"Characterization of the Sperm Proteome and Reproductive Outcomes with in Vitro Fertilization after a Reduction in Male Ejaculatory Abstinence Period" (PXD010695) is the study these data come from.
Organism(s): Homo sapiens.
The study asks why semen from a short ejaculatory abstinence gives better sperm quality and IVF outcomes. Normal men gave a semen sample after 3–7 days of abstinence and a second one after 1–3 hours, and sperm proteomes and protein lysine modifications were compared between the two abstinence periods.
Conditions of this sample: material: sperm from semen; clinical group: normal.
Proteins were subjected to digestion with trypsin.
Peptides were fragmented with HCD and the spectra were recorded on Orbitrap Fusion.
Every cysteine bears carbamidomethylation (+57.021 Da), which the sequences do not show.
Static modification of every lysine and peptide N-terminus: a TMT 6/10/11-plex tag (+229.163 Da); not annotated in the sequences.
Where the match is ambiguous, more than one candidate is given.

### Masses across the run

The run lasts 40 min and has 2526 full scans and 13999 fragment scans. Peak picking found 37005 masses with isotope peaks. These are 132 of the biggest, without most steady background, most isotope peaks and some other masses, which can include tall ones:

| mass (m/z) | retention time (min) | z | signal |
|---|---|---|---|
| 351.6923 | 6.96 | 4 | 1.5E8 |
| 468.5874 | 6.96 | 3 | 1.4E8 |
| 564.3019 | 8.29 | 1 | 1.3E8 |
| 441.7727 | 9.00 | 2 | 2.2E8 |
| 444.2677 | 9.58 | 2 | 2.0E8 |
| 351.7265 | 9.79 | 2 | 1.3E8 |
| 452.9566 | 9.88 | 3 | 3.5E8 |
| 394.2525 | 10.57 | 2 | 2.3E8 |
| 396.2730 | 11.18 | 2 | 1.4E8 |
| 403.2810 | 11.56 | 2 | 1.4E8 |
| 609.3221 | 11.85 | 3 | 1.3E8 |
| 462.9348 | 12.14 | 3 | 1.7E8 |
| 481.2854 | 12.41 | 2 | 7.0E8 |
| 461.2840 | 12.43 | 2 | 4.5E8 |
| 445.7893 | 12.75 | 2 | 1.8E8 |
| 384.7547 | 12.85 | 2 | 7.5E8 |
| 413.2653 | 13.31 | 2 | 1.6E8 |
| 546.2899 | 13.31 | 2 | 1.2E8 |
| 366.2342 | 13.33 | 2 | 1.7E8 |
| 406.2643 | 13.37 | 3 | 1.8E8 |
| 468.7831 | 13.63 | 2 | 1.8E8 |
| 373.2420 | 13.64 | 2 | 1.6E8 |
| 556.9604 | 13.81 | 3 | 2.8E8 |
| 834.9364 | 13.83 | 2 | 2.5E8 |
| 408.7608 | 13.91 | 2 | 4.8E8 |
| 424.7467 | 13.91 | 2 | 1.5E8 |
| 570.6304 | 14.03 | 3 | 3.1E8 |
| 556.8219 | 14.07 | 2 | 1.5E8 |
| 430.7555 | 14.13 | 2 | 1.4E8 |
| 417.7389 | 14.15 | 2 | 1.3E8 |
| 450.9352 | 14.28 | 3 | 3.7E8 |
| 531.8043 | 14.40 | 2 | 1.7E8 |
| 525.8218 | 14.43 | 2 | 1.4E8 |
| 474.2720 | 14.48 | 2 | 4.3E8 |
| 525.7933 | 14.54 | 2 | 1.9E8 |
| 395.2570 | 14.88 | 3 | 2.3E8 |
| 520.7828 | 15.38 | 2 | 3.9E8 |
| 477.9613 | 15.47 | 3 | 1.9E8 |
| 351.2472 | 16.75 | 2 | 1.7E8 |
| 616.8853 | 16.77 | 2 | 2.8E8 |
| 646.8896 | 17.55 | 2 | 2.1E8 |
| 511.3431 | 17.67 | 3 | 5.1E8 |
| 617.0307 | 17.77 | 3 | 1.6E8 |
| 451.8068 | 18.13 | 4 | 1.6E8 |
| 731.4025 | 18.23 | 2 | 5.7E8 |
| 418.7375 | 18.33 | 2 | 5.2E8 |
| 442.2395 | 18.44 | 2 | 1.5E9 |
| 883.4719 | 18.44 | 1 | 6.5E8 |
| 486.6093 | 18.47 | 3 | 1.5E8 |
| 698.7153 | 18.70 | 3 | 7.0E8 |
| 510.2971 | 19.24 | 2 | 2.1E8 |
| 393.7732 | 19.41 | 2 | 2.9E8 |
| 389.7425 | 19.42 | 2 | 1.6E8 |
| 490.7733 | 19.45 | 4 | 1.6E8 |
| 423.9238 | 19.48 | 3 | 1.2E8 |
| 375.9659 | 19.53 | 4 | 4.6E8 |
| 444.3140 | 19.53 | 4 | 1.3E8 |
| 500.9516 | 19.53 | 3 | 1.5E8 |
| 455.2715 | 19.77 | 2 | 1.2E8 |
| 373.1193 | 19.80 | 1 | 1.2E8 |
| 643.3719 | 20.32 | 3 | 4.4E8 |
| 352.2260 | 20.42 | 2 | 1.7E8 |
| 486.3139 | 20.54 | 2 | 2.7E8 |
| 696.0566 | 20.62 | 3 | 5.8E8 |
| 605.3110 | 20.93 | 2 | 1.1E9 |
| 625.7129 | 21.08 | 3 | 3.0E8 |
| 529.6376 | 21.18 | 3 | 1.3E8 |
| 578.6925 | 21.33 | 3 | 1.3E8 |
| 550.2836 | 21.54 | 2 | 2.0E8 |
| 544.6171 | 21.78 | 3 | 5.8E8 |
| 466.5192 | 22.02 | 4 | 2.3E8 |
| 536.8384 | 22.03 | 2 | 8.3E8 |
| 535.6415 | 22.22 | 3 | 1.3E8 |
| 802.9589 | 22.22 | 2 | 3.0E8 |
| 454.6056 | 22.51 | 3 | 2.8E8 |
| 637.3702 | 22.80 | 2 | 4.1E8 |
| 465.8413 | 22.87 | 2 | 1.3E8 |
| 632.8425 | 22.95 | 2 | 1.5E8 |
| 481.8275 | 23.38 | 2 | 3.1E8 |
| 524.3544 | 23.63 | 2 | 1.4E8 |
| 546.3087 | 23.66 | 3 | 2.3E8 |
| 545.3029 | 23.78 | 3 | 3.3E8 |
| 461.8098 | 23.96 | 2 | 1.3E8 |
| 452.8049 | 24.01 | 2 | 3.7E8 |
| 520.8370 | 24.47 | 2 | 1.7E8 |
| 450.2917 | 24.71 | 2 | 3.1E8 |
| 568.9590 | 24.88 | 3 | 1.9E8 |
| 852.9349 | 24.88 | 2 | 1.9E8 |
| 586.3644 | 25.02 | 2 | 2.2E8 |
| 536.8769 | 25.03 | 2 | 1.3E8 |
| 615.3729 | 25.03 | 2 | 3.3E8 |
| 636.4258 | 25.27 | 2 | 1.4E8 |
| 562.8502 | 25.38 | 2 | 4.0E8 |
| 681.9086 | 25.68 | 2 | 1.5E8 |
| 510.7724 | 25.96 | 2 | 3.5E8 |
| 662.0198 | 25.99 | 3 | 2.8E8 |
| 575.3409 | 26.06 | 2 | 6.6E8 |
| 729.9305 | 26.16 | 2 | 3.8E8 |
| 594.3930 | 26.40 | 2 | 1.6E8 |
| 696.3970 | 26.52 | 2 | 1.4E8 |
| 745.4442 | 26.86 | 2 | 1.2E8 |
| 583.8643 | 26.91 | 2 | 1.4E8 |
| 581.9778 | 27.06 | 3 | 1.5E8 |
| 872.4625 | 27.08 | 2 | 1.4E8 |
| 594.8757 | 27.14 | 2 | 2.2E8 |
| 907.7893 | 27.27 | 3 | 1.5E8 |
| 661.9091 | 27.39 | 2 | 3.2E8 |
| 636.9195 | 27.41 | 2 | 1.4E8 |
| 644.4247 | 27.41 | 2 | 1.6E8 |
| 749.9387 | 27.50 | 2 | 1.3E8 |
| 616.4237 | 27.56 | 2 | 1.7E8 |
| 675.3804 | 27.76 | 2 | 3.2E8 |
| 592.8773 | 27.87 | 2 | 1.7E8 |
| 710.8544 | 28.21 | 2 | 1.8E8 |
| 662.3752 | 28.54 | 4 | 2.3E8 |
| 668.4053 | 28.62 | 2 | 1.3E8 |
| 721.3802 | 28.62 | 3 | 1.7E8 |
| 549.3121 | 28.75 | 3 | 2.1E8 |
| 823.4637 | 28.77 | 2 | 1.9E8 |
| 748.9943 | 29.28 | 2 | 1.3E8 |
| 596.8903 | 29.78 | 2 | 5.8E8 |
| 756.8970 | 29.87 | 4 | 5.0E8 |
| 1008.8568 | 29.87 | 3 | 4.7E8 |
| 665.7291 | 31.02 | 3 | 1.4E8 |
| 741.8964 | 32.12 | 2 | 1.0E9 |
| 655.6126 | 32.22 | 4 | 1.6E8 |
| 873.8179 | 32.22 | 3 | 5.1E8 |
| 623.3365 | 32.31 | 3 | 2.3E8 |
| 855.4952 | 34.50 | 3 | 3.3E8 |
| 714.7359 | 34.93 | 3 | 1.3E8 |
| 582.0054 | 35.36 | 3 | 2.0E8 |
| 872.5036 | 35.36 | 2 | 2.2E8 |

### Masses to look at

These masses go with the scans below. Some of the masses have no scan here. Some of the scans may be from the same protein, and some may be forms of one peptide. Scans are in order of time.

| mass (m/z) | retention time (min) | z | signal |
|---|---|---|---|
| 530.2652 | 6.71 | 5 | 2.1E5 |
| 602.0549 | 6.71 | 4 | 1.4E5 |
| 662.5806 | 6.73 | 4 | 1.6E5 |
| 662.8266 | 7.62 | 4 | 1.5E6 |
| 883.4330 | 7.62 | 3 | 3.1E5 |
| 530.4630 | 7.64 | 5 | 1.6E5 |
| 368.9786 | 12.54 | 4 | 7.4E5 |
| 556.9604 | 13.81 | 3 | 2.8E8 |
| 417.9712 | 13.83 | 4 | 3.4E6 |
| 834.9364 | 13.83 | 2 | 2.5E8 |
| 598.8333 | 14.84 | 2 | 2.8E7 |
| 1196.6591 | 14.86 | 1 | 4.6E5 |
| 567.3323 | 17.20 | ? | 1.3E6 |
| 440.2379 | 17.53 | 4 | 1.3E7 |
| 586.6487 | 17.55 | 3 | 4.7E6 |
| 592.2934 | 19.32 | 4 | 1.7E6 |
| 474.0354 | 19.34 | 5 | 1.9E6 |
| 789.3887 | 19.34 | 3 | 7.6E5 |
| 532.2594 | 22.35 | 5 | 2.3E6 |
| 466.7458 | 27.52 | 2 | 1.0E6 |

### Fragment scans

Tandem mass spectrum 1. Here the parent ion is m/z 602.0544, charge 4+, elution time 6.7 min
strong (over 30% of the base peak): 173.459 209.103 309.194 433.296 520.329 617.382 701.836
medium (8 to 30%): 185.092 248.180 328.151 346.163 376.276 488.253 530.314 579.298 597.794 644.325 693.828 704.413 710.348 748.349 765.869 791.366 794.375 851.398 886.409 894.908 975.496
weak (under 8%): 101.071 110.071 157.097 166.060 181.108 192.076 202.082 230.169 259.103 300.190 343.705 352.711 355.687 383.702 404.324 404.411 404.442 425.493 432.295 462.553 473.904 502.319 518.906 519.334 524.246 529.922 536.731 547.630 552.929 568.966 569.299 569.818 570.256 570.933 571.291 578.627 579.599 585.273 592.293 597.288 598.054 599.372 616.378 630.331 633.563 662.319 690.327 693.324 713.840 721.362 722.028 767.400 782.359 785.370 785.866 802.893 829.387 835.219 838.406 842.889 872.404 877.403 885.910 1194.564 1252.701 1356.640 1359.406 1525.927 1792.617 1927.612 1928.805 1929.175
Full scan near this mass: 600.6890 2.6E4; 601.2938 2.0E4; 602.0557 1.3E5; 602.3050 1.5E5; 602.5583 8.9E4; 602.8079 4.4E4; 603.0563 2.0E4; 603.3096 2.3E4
Match: AHHGTQNPSQDQGNSPSGK - 0.99
Fragment matches: 101.07 -> Q immonium, 110.07 -> H immonium, 157.10 -> int. PS-CO, 185.09 -> int. PS, 202.08 -> int. NS, 230.17 -> tag ion, 259.10 -> int. GNS, 300.19 -> y4-H2O++, 309.19 -> y4++, 343.71 -> y5-H2O++, 352.71 -> y5++, 376.28 -> y1, 433.30 -> y2, 488.25 -> b7++, 502.32 -> y3-H2O, 520.33 -> y3, 529.92 -> b13+++, 571.29 -> b9-H2O++, 597.79 -> prec-NH3++++, 599.37 -> y4-H2O, 617.38 -> y4, 644.33 -> b10++, 693.32 -> b11-NH3++, 693.83 -> b11-NH3++ isotope, 701.84 -> b11++, 704.41 -> y5, 765.87 -> b12++, 785.37 -> b13-H2O++, 785.87 -> b13-NH3++, 794.38 -> b13++, 842.89 -> b14-NH3++, 851.40 -> b14++, 885.91 -> b15-H2O++, 886.41 -> b15-NH3++, 894.91 -> b15++, 975.50 -> b7

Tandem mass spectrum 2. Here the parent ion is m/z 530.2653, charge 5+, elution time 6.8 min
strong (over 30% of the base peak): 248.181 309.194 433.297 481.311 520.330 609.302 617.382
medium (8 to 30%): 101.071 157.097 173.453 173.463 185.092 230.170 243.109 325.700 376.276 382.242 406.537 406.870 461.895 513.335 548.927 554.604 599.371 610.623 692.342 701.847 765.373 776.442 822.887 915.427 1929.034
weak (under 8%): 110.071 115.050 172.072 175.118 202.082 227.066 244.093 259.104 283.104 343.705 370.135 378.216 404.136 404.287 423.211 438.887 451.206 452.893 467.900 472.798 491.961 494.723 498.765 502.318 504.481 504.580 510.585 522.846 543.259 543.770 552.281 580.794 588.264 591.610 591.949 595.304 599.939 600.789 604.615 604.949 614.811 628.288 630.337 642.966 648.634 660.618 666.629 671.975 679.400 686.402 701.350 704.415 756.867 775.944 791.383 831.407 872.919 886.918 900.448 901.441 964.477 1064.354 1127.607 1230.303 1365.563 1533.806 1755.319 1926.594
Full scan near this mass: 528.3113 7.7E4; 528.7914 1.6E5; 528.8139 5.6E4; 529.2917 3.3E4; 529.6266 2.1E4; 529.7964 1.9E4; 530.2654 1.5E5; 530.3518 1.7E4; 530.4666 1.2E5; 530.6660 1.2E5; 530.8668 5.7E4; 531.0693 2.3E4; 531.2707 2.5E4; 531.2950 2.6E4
Against scan 1, the neutral mass is about 242.10 Da heavier. The two peak together, so the shorter may have broken off the longer in the ion source. Shared peaks include that scan's y1, y2, y3, y4, y4++ and y5. Moved by the same mass, divided by the ion's charge: scan 1's b7++ to 609.30 (b10++ here), b10++ to 765.37 (b13++ here), b11++ to 822.89 (b14++ here), b12++ to 886.92 (b15++ here), b13++ to 915.43 (b16++ here).
Match: GGQAHHGTQNPSQDQGNSPSGK - 0.99
Fragment matches: 101.07 -> Q immonium, 110.07 -> H immonium, 157.10 -> int. PS-CO, 172.07 -> int. GN, 185.09 -> int. PS, 202.08 -> int. NS, 230.17 -> tag ion, 243.11 -> int. QN, 244.09 -> int. QD, 259.10 -> int. GNS, 309.19 -> y4++, 343.71 -> y5-H2O++, 376.28 -> y1, 406.54 -> b10+++, 406.87 -> b10+++ isotope, 433.30 -> y2, 438.89 -> b11+++, 467.90 -> b12+++, 502.32 -> y3-H2O, 510.59 -> b13+++, 520.33 -> y3, 543.77 -> b9-NH3++, 548.93 -> b14+++, 552.28 -> b9++, 591.61 -> b15+++, 591.95 -> b15+++ isotope, 599.37 -> y4-H2O, 600.79 -> b10-NH3++, 609.30 -> b10++, 610.62 -> b16+++, 614.81 -> y10-H2O++, 617.38 -> y4, 648.63 -> b17+++, 686.40 -> y5-H2O, 692.34 -> b12-H2O++, 701.35 -> b12++, 701.85 -> b12++ isotope, 704.42 -> y5, 756.87 -> b13-NH3++, 765.37 -> b13++, 822.89 -> b14++, 886.92 -> b15++, 915.43 -> b16++

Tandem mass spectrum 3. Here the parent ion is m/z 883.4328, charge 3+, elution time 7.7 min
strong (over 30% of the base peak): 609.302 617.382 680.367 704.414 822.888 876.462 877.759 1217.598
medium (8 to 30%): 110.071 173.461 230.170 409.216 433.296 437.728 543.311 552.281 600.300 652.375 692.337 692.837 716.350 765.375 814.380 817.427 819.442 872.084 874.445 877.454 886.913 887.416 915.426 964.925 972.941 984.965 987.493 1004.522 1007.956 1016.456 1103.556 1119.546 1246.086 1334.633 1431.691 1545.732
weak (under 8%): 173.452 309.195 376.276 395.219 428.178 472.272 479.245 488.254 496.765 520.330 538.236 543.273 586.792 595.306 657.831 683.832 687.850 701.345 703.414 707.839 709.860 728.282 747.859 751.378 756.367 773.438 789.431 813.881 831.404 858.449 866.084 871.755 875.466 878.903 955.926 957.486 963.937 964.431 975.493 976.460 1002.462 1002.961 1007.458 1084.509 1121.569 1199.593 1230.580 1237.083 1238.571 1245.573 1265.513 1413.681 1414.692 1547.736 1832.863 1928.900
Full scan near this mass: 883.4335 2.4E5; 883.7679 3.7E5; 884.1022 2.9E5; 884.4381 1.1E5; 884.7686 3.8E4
Against scan 2, this peptide measures about 0.99 Da heavier. The peaks in common include scan 2's b15++, b16++, y1, y2, y3, y4, y4++ and y5.
Match: GGQAHHGTQNPSQDQGN(deam)SPSGK - 0.99
Fragment matches: 110.07 -> H immonium, 230.17 -> tag ion, 309.20 -> y4++, 376.28 -> y1, 409.22 -> b6++, 428.18 -> int. PSQD, 433.30 -> y2, 437.73 -> b7++, 472.27 -> b3, 479.25 -> b8-H2O++, 488.25 -> b8++, 520.33 -> y3, 543.27 -> b9-H2O++, 543.31 -> b4, 552.28 -> b9++, 600.30 -> b10-H2O++, 609.30 -> b10++, 617.38 -> y4, 652.38 -> a5, 657.83 -> b11++, 680.37 -> b5, 692.34 -> b12-H2O++, 692.84 -> b12-NH3++, 701.35 -> b12++, 704.41 -> y5, 707.84 -> y12-NH3++, 716.35 -> y12++, 756.37 -> b13-H2O++, 765.38 -> b13++, 789.43 -> a6, 813.88 -> b14-H2O++, 814.38 -> b14-NH3++, 817.43 -> b6, 819.44 -> y6, 822.89 -> b14++, 858.45 -> y7-H2O, 874.45 -> b7, 876.46 -> y7, 877.76 -> prec-NH3+++, 886.91 -> b15++, 887.42 -> b15++ isotope, 915.43 -> b16++, 957.49 -> b8-H2O, 963.94 -> b17-H2O++, 964.43 -> b17-NH3++, 964.93 -> b17-NH3++ isotope, 972.94 -> b17++, 975.49 -> b8, 976.46 -> y17-NH3++, 984.97 -> y17++, 987.49 -> y8-NH3, 1004.52 -> y8, 1007.46 -> b18-H2O++, 1007.96 -> b18-H2O++ isotope, 1016.46 -> b18++, 1103.56 -> b9, 1119.55 -> y9, 1199.59 -> b10-H2O, 1217.60 -> b10, 1230.58 -> y10-NH3, 1334.63 -> y11, 1413.68 -> y12-H2O, 1414.69 -> y12-H2O isotope, 1431.69 -> y12, 1545.73 -> y13

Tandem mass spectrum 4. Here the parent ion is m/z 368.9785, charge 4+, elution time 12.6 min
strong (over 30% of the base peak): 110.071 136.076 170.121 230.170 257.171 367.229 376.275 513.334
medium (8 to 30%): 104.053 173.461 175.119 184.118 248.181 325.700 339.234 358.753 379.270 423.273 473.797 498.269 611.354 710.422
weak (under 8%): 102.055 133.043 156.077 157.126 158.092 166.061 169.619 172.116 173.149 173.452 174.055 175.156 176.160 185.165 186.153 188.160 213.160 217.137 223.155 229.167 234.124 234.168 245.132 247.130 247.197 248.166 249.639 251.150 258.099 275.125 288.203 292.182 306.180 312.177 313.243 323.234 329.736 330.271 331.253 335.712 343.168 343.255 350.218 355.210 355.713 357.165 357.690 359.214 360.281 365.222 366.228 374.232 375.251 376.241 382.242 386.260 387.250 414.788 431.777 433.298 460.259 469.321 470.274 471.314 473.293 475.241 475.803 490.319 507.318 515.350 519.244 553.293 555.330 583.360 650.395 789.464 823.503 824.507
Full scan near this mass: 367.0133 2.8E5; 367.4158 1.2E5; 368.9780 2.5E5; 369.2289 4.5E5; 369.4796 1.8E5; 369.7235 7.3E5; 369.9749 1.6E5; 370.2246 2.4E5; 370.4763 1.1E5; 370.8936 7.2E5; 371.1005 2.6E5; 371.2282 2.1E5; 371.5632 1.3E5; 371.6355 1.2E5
Match: HMIVIHHK - 0.99
Fragment matches: 104.05 -> M immonium, 110.07 -> H immonium, 184.12 -> b1++, 185.17 -> int. IV-CO, 213.16 -> int. IV, 217.14 -> int. MI-CO, 223.16 -> int. IH-CO, 230.17 -> tag ion, 245.13 -> int. MI, 247.13 -> int. HH-CO, 249.64 -> b2++, 251.15 -> int. IH, 257.17 -> y2++, 275.13 -> int. HH, 306.18 -> b3++, 325.70 -> y3++, 339.23 -> a1, 350.22 -> int. VIH, 355.71 -> b4++, 367.23 -> b1, 376.28 -> y1, 382.24 -> y4++, 431.78 -> y5++, 470.27 -> a2, 498.27 -> b2, 513.33 -> y2, 583.36 -> a3, 611.35 -> b3, 650.40 -> y3, 710.42 -> b4, 823.50 -> b5

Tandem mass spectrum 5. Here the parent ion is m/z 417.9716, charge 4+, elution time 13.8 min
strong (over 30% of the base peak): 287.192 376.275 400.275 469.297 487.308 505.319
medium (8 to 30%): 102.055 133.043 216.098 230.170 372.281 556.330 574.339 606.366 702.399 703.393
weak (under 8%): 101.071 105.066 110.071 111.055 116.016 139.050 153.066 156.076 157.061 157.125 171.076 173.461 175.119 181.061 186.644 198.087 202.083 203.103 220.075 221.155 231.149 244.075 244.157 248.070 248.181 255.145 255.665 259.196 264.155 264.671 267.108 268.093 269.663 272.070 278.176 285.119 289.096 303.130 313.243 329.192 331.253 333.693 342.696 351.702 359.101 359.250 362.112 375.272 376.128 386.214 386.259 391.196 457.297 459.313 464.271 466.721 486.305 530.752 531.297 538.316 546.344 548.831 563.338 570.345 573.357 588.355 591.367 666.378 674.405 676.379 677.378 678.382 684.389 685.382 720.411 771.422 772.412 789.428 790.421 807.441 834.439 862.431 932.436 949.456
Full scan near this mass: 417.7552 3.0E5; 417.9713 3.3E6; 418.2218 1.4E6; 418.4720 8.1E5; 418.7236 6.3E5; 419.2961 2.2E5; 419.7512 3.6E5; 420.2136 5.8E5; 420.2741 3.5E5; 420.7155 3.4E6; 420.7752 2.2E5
Match: GLSSQCSNTEK - 0.99
Fragment matches: 101.07 -> Q immonium, 102.06 -> E immonium, 133.04 -> C(cam) immonium, 198.09 -> int. SQ-H2O, 202.08 -> int. SN, 216.10 -> int. SQ, 220.08 -> int. CS-CO, 230.17 -> tag ion, 244.16 -> y2-H2O++, 248.07 -> int. CS, 259.20 -> a1, 285.12 -> int. SSQ-H2O, 287.19 -> b1, 289.10 -> int. QC, 303.13 -> int. SSQ, 351.70 -> y4-H2O++, 359.25 -> y1-NH3, 362.11 -> int. CSN, 372.28 -> a2, 376.13 -> int. SQC, 376.28 -> y1, 400.28 -> b2, 459.31 -> a3, 469.30 -> b3-H2O, 487.31 -> b3, 505.32 -> y2, 546.34 -> a4, 556.33 -> b4-H2O, 574.34 -> b4, 588.36 -> y3-H2O, 606.37 -> y3, 674.41 -> a5, 684.39 -> b5-H2O, 702.40 -> b5, 720.41 -> y4, 789.43 -> y5-H2O, 790.42 -> y5-NH3, 807.44 -> y5, 834.44 -> a6, 862.43 -> b6, 932.44 -> b7-NH3, 949.46 -> b7

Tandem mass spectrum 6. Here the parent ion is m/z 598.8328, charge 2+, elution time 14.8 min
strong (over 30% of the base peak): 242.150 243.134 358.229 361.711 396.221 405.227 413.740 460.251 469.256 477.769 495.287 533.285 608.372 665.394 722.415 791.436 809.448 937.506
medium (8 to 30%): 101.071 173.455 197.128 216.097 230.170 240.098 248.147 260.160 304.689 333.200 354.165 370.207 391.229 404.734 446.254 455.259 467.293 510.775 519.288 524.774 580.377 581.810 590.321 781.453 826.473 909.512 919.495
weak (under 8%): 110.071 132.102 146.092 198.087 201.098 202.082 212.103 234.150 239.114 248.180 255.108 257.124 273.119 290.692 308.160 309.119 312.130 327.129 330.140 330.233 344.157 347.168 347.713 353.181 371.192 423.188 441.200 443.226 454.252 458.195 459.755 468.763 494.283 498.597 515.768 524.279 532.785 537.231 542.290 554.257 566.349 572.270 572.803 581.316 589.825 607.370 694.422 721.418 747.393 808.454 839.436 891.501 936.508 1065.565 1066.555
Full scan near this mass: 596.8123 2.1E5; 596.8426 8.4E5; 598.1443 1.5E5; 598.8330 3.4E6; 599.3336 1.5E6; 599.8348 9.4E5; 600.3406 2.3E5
Match: QHLGGSQQL - 0.99
Fragment matches: 101.07 -> Q immonium, 110.07 -> H immonium, 132.10 -> y1, 198.09 -> int. SQ-H2O, 202.08 -> int. GGS, 216.10 -> int. SQ, 230.17 -> tag ion, 242.15 -> y2-H2O, 243.13 -> y2-NH3, 255.11 -> int. GSQ-H2O, 257.12 -> int. QQ, 260.16 -> y2, 273.12 -> int. GSQ, 330.14 -> int. GGSQ, 330.23 -> a1, 333.20 -> b4++, 344.16 -> int. SQQ, 358.23 -> b1, 361.71 -> b5++, 370.21 -> y3-H2O, 371.19 -> y3-NH3, 396.22 -> b6-H2O++, 405.23 -> b6++, 460.25 -> b7-H2O++, 467.29 -> a2, 469.26 -> b7++, 495.29 -> b2, 524.28 -> b8-H2O++, 524.77 -> b8-NH3++, 533.29 -> b8++, 572.27 -> y6-NH3, 580.38 -> a3, 589.83 -> prec-H2O++, 590.32 -> prec-NH3++, 608.37 -> b3, 665.39 -> b4, 694.42 -> a5, 722.42 -> b5, 781.45 -> a6, 791.44 -> b6-H2O, 809.45 -> b6, 839.44 -> y8, 909.51 -> a7, 919.50 -> b7-H2O, 937.51 -> b7, 1065.57 -> b8

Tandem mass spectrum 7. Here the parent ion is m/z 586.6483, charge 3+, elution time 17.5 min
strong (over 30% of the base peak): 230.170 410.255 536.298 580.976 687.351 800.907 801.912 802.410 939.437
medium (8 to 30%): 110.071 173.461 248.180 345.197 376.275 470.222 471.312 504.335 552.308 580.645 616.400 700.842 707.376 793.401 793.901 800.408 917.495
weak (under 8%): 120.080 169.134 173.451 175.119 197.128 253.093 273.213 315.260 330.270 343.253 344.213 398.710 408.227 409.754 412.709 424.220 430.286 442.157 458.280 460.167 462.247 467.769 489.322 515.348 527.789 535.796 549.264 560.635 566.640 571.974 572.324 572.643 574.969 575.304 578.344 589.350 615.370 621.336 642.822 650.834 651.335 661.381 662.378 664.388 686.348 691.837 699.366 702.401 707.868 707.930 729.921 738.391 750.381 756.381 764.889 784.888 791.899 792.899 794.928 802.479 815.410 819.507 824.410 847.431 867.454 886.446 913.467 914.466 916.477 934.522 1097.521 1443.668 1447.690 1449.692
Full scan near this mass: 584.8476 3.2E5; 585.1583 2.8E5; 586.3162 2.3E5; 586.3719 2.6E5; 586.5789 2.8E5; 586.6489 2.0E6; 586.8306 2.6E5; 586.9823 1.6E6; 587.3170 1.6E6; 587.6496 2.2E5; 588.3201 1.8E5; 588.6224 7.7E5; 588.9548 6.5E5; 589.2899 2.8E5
Match: DINDHDWTRK - 0.99
Fragment matches: 110.07 -> H immonium, 230.17 -> tag ion, 253.09 -> int. DH, 345.20 -> b1, 376.28 -> y1, 410.26 -> y4++, 412.71 -> b5++, 430.29 -> a2, 458.28 -> b2, 467.77 -> y5++, 470.22 -> b6++, 515.35 -> y2-NH3, 527.79 -> y6-NH3++, 536.30 -> y6++, 572.32 -> b3, 580.65 -> prec-H2O+++, 580.98 -> prec-NH3+++, 616.40 -> y3-NH3, 650.83 -> y8++, 651.34 -> y8++ isotope, 687.35 -> b4, 691.84 -> b9++, 707.38 -> y9++, 802.48 -> y4-NH3, 819.51 -> y4, 824.41 -> b5, 934.52 -> y5, 939.44 -> b6

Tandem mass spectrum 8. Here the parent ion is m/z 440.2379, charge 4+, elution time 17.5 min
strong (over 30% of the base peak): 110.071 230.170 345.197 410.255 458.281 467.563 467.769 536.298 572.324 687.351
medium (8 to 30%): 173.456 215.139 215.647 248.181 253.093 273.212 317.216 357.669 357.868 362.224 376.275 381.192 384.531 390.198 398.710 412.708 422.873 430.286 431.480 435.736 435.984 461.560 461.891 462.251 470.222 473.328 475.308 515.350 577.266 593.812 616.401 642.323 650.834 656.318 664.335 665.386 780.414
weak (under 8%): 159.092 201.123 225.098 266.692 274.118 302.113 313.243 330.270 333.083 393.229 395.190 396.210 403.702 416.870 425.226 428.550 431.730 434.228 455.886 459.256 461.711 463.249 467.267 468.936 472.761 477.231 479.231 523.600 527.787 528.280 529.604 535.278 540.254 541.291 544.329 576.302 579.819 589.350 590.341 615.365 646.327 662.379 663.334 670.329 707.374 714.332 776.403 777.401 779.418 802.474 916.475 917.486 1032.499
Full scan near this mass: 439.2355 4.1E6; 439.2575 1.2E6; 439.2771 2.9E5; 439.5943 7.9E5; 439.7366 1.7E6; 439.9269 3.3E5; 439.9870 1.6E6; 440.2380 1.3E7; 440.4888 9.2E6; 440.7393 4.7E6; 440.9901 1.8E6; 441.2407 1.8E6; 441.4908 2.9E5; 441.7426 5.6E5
The same neutral mass as scan 7, in a different charge state and at about the same time. The peaks in common include that scan's b5++, b6++, y1, y4++, y5++, y6++, y8++ and y9++.
Match: DINDHDWTRK - 0.99
Fragment matches: 110.07 -> H immonium, 159.09 -> W immonium, 225.10 -> int. DH-CO, 230.17 -> tag ion, 253.09 -> int. DH, 266.69 -> y2++, 274.12 -> int. DW-CO, 302.11 -> int. DW, 317.22 -> y3++, 345.20 -> b1, 357.87 -> y6+++, 376.28 -> y1, 396.21 -> y7+++, 403.70 -> b5-H2O++, 410.26 -> y4++, 412.71 -> b5++, 430.29 -> a2, 434.23 -> y8+++, 435.74 -> prec-H2O++++, 435.98 -> prec-NH3++++, 458.28 -> b2, 459.26 -> y5-NH3++, 461.56 -> b9+++, 461.71 -> b6-NH3++, 461.89 -> b9+++ isotope, 467.77 -> y5++, 470.22 -> b6++, 515.35 -> y2-NH3, 527.79 -> y6-NH3++, 536.30 -> y6++, 544.33 -> a3, 572.32 -> b3, 593.81 -> y7++, 616.40 -> y3-NH3, 642.32 -> y8-NH3++, 650.83 -> y8++, 670.33 -> b4-NH3, 687.35 -> b4, 707.37 -> y9++, 802.47 -> y4-NH3

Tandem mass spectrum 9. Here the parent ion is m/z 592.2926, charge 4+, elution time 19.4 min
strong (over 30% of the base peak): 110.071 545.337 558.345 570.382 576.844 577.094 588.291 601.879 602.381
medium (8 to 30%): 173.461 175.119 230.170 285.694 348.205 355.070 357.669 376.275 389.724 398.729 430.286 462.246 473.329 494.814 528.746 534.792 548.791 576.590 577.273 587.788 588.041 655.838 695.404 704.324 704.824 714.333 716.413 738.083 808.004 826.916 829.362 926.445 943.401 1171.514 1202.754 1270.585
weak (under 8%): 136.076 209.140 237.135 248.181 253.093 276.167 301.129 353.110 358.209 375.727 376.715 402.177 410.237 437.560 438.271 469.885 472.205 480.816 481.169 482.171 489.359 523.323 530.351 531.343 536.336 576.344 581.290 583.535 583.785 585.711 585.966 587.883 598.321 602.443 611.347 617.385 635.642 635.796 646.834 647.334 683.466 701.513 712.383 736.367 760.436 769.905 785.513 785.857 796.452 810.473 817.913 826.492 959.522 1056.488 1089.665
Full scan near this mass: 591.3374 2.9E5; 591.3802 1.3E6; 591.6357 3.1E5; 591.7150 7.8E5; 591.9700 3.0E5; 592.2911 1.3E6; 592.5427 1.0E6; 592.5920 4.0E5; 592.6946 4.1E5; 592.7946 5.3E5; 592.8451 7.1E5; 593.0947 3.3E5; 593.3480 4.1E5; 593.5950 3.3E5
Match: SIQHTYHVDINDHDWTR - 0.99
Fragment matches: 110.07 -> H immonium, 136.08 -> Y immonium, 175.12 -> y1, 230.17 -> tag ion, 276.17 -> y2, 348.21 -> b4++, 357.67 -> y5++, 389.72 -> b5-H2O++, 398.73 -> b5++, 402.18 -> int. HTY, 430.29 -> b2, 437.56 -> b9+++, 462.25 -> y3, 469.89 -> y11+++, 472.21 -> y7++, 528.75 -> y8++, 530.35 -> a3, 548.79 -> b7++, 558.35 -> b3, 577.27 -> y4, 587.79 -> prec-H2O++++, 588.04 -> prec-NH3++++, 588.29 -> prec-NH3++++ isotope, 598.32 -> b8++, 635.64 -> b14+++, 635.80 -> y10++, 646.83 -> b9-H2O++, 647.33 -> b9-H2O++ isotope, 655.84 -> b9++, 695.40 -> b4, 704.32 -> y11++, 704.82 -> y11++ isotope, 712.38 -> b10++, 714.33 -> y5, 785.86 -> y12++, 796.45 -> b5, 817.91 -> b12-H2O++, 826.92 -> b12++, 829.36 -> y6, 943.40 -> y7, 959.52 -> b6, 1056.49 -> y8, 1171.51 -> y9, 1270.59 -> y10

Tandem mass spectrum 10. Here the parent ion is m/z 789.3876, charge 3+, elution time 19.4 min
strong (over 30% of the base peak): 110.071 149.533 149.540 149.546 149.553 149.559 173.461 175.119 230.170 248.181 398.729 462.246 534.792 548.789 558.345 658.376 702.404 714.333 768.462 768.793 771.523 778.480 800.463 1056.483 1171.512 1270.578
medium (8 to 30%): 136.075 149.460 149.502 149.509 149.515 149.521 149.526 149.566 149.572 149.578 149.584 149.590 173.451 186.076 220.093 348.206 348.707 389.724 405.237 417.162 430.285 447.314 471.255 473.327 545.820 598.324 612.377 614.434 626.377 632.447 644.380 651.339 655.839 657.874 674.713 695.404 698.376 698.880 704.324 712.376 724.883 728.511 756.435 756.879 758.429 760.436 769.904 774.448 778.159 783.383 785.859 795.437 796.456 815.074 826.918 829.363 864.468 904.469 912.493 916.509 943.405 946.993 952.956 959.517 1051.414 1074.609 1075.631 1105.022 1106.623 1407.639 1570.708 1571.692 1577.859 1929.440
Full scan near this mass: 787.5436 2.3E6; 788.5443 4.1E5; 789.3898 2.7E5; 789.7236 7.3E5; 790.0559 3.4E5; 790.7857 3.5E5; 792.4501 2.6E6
Same neutral mass as scan 9, at another charge and at about the same time. Recurring here: scan 9's y5, y6, y7, y8, y9, y10, y11++ and y12++.
Match: SIQHTYHVDINDHDWTR - 0.99
Fragment matches: 110.07 -> H immonium, 136.08 -> Y immonium, 175.12 -> y1, 230.17 -> tag ion, 348.21 -> b4++, 389.72 -> b5-H2O++, 398.73 -> b5++, 430.29 -> b2, 462.25 -> y3, 471.26 -> b6-H2O++, 548.79 -> b7++, 558.35 -> b3, 598.32 -> b8++, 655.84 -> b9++, 695.40 -> b4, 704.32 -> y11++, 712.38 -> b10++, 714.33 -> y5, 783.38 -> prec-H2O+++, 785.86 -> y12++, 796.46 -> b5, 826.92 -> b12++, 829.36 -> y6, 943.41 -> y7, 952.96 -> b14++, 959.52 -> b6, 1056.48 -> y8, 1171.51 -> y9, 1270.58 -> y10, 1407.64 -> y11, 1570.71 -> y12

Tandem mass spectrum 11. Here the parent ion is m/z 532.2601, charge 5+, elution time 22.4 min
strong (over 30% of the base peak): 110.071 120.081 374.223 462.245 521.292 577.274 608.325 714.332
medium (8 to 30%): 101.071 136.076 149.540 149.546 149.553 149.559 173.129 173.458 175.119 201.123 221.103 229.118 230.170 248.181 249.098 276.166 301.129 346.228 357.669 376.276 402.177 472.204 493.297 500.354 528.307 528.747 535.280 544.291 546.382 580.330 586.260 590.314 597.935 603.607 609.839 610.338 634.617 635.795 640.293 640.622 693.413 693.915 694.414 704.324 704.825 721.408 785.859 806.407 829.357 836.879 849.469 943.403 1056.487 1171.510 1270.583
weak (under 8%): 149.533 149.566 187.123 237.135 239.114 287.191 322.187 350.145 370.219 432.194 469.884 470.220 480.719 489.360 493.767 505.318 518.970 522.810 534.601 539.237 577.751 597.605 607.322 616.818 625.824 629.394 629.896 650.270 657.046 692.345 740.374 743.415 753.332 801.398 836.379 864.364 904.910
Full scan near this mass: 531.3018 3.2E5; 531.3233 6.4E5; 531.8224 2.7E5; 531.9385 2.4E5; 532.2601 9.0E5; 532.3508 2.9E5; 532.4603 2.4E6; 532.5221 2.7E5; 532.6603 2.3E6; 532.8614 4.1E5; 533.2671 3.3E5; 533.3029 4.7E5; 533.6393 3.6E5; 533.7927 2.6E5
Compared with scan 9, the neutral mass is about 291.12 Da heavier. Shared peaks include that scan's y8, y8++, y9, y10, y10++, y11++, y11+++ and y12++. Moved by the same mass, divided by the ion's charge: scan 9's b2 to 721.41 (b5 here), b3 to 849.47 (b6 here), b4++ to 493.77 (b7++ here), b5++ to 544.29 (b8++ here), b9++ to 801.40 (b12++ here).
Match: GSFSIQHTYHVDINDHDWTR - 0.99
Fragment matches: 101.07 -> Q immonium, 110.07 -> H immonium, 120.08 -> F immonium, 136.08 -> Y immonium, 173.13 -> int. SI-CO, 175.12 -> y1, 201.12 -> int. SI, 221.10 -> int. HT-H2O, 229.12 -> int. DI, 230.17 -> tag ion, 237.14 -> int. HV, 239.11 -> int. HT, 276.17 -> y2, 287.19 -> b1, 301.13 -> int. YH, 346.23 -> a2, 357.67 -> y5++, 374.22 -> b2, 402.18 -> int. HTY, 462.25 -> y3, 469.88 -> y11+++, 470.22 -> y11+++ isotope, 472.20 -> y7++, 493.30 -> a3, 493.77 -> b7++, 521.29 -> b3, 528.75 -> y8++, 534.60 -> b12+++, 535.28 -> b8-H2O++, 539.24 -> int. HTYH, 544.29 -> b8++, 577.27 -> y4, 577.75 -> y9-NH3++, 580.33 -> a4, 586.26 -> y9++, 590.31 -> b4-H2O, 603.61 -> y14+++, 608.33 -> b4, 616.82 -> b9-H2O++, 625.82 -> b9++, 635.80 -> y10++, 693.41 -> a5, 704.32 -> y11++, 704.83 -> y11++ isotope, 714.33 -> y5, 721.41 -> b5, 785.86 -> y12++, 801.40 -> b12++, 829.36 -> y6, 836.38 -> y13++, 836.88 -> y13++ isotope, 849.47 -> b6, 904.91 -> y14++, 943.40 -> y7, 1056.49 -> y8, 1171.51 -> y9, 1270.58 -> y10

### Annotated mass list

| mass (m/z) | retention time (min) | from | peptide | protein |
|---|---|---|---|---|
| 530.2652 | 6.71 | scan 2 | GGQAHHGTQNPSQDQGNSPSGK | SEMG2 |
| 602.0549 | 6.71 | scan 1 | AHHGTQNPSQDQGNSPSGK | SEMG2 |
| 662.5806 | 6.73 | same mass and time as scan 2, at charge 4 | GGQAHHGTQNPSQDQGNSPSGK | SEMG2 |
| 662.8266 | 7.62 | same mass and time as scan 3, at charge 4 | GGQAHHGTQNPSQDQGN(deam)SPSGK | SEMG2 |
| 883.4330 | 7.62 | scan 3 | GGQAHHGTQNPSQDQGN(deam)SPSGK | SEMG2 |
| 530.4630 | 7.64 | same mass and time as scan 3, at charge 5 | GGQAHHGTQNPSQDQGN(deam)SPSGK | SEMG2 |
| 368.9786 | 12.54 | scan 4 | HMIVIHHK | SEMG2 |
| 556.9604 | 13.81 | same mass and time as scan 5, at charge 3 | GLSSQCSNTEK | SEMG2 |
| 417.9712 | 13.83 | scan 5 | GLSSQCSNTEK | SEMG2 |
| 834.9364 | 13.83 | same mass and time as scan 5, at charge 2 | GLSSQCSNTEK | SEMG2 |
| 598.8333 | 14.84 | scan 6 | QHLGGSQQL | SEMG2 |
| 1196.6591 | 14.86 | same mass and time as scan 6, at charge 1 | QHLGGSQQL | SEMG2 |
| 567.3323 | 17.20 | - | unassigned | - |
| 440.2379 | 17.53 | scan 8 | DINDHDWTRK | SEMG2 |
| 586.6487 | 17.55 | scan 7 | DINDHDWTRK | SEMG2 |
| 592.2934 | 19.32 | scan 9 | SIQHTYHVDINDHDWTR | SEMG2 |
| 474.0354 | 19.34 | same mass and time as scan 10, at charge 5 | SIQHTYHVDINDHDWTR | SEMG2 |
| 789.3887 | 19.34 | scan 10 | SIQHTYHVDINDHDWTR | SEMG2 |
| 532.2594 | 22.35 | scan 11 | GSFSIQHTYHVDINDHDWTR | SEMG2 |
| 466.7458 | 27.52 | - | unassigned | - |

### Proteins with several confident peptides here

- Scans 1, 2, 3, 4, 5, 6, 7, 8, 9, 10 and 11: 8 peptides of Semenogelin-2 (SEMG2, Q02383). These scans cover residues 61-81, 98-106 and 124-164 of its 582 residues.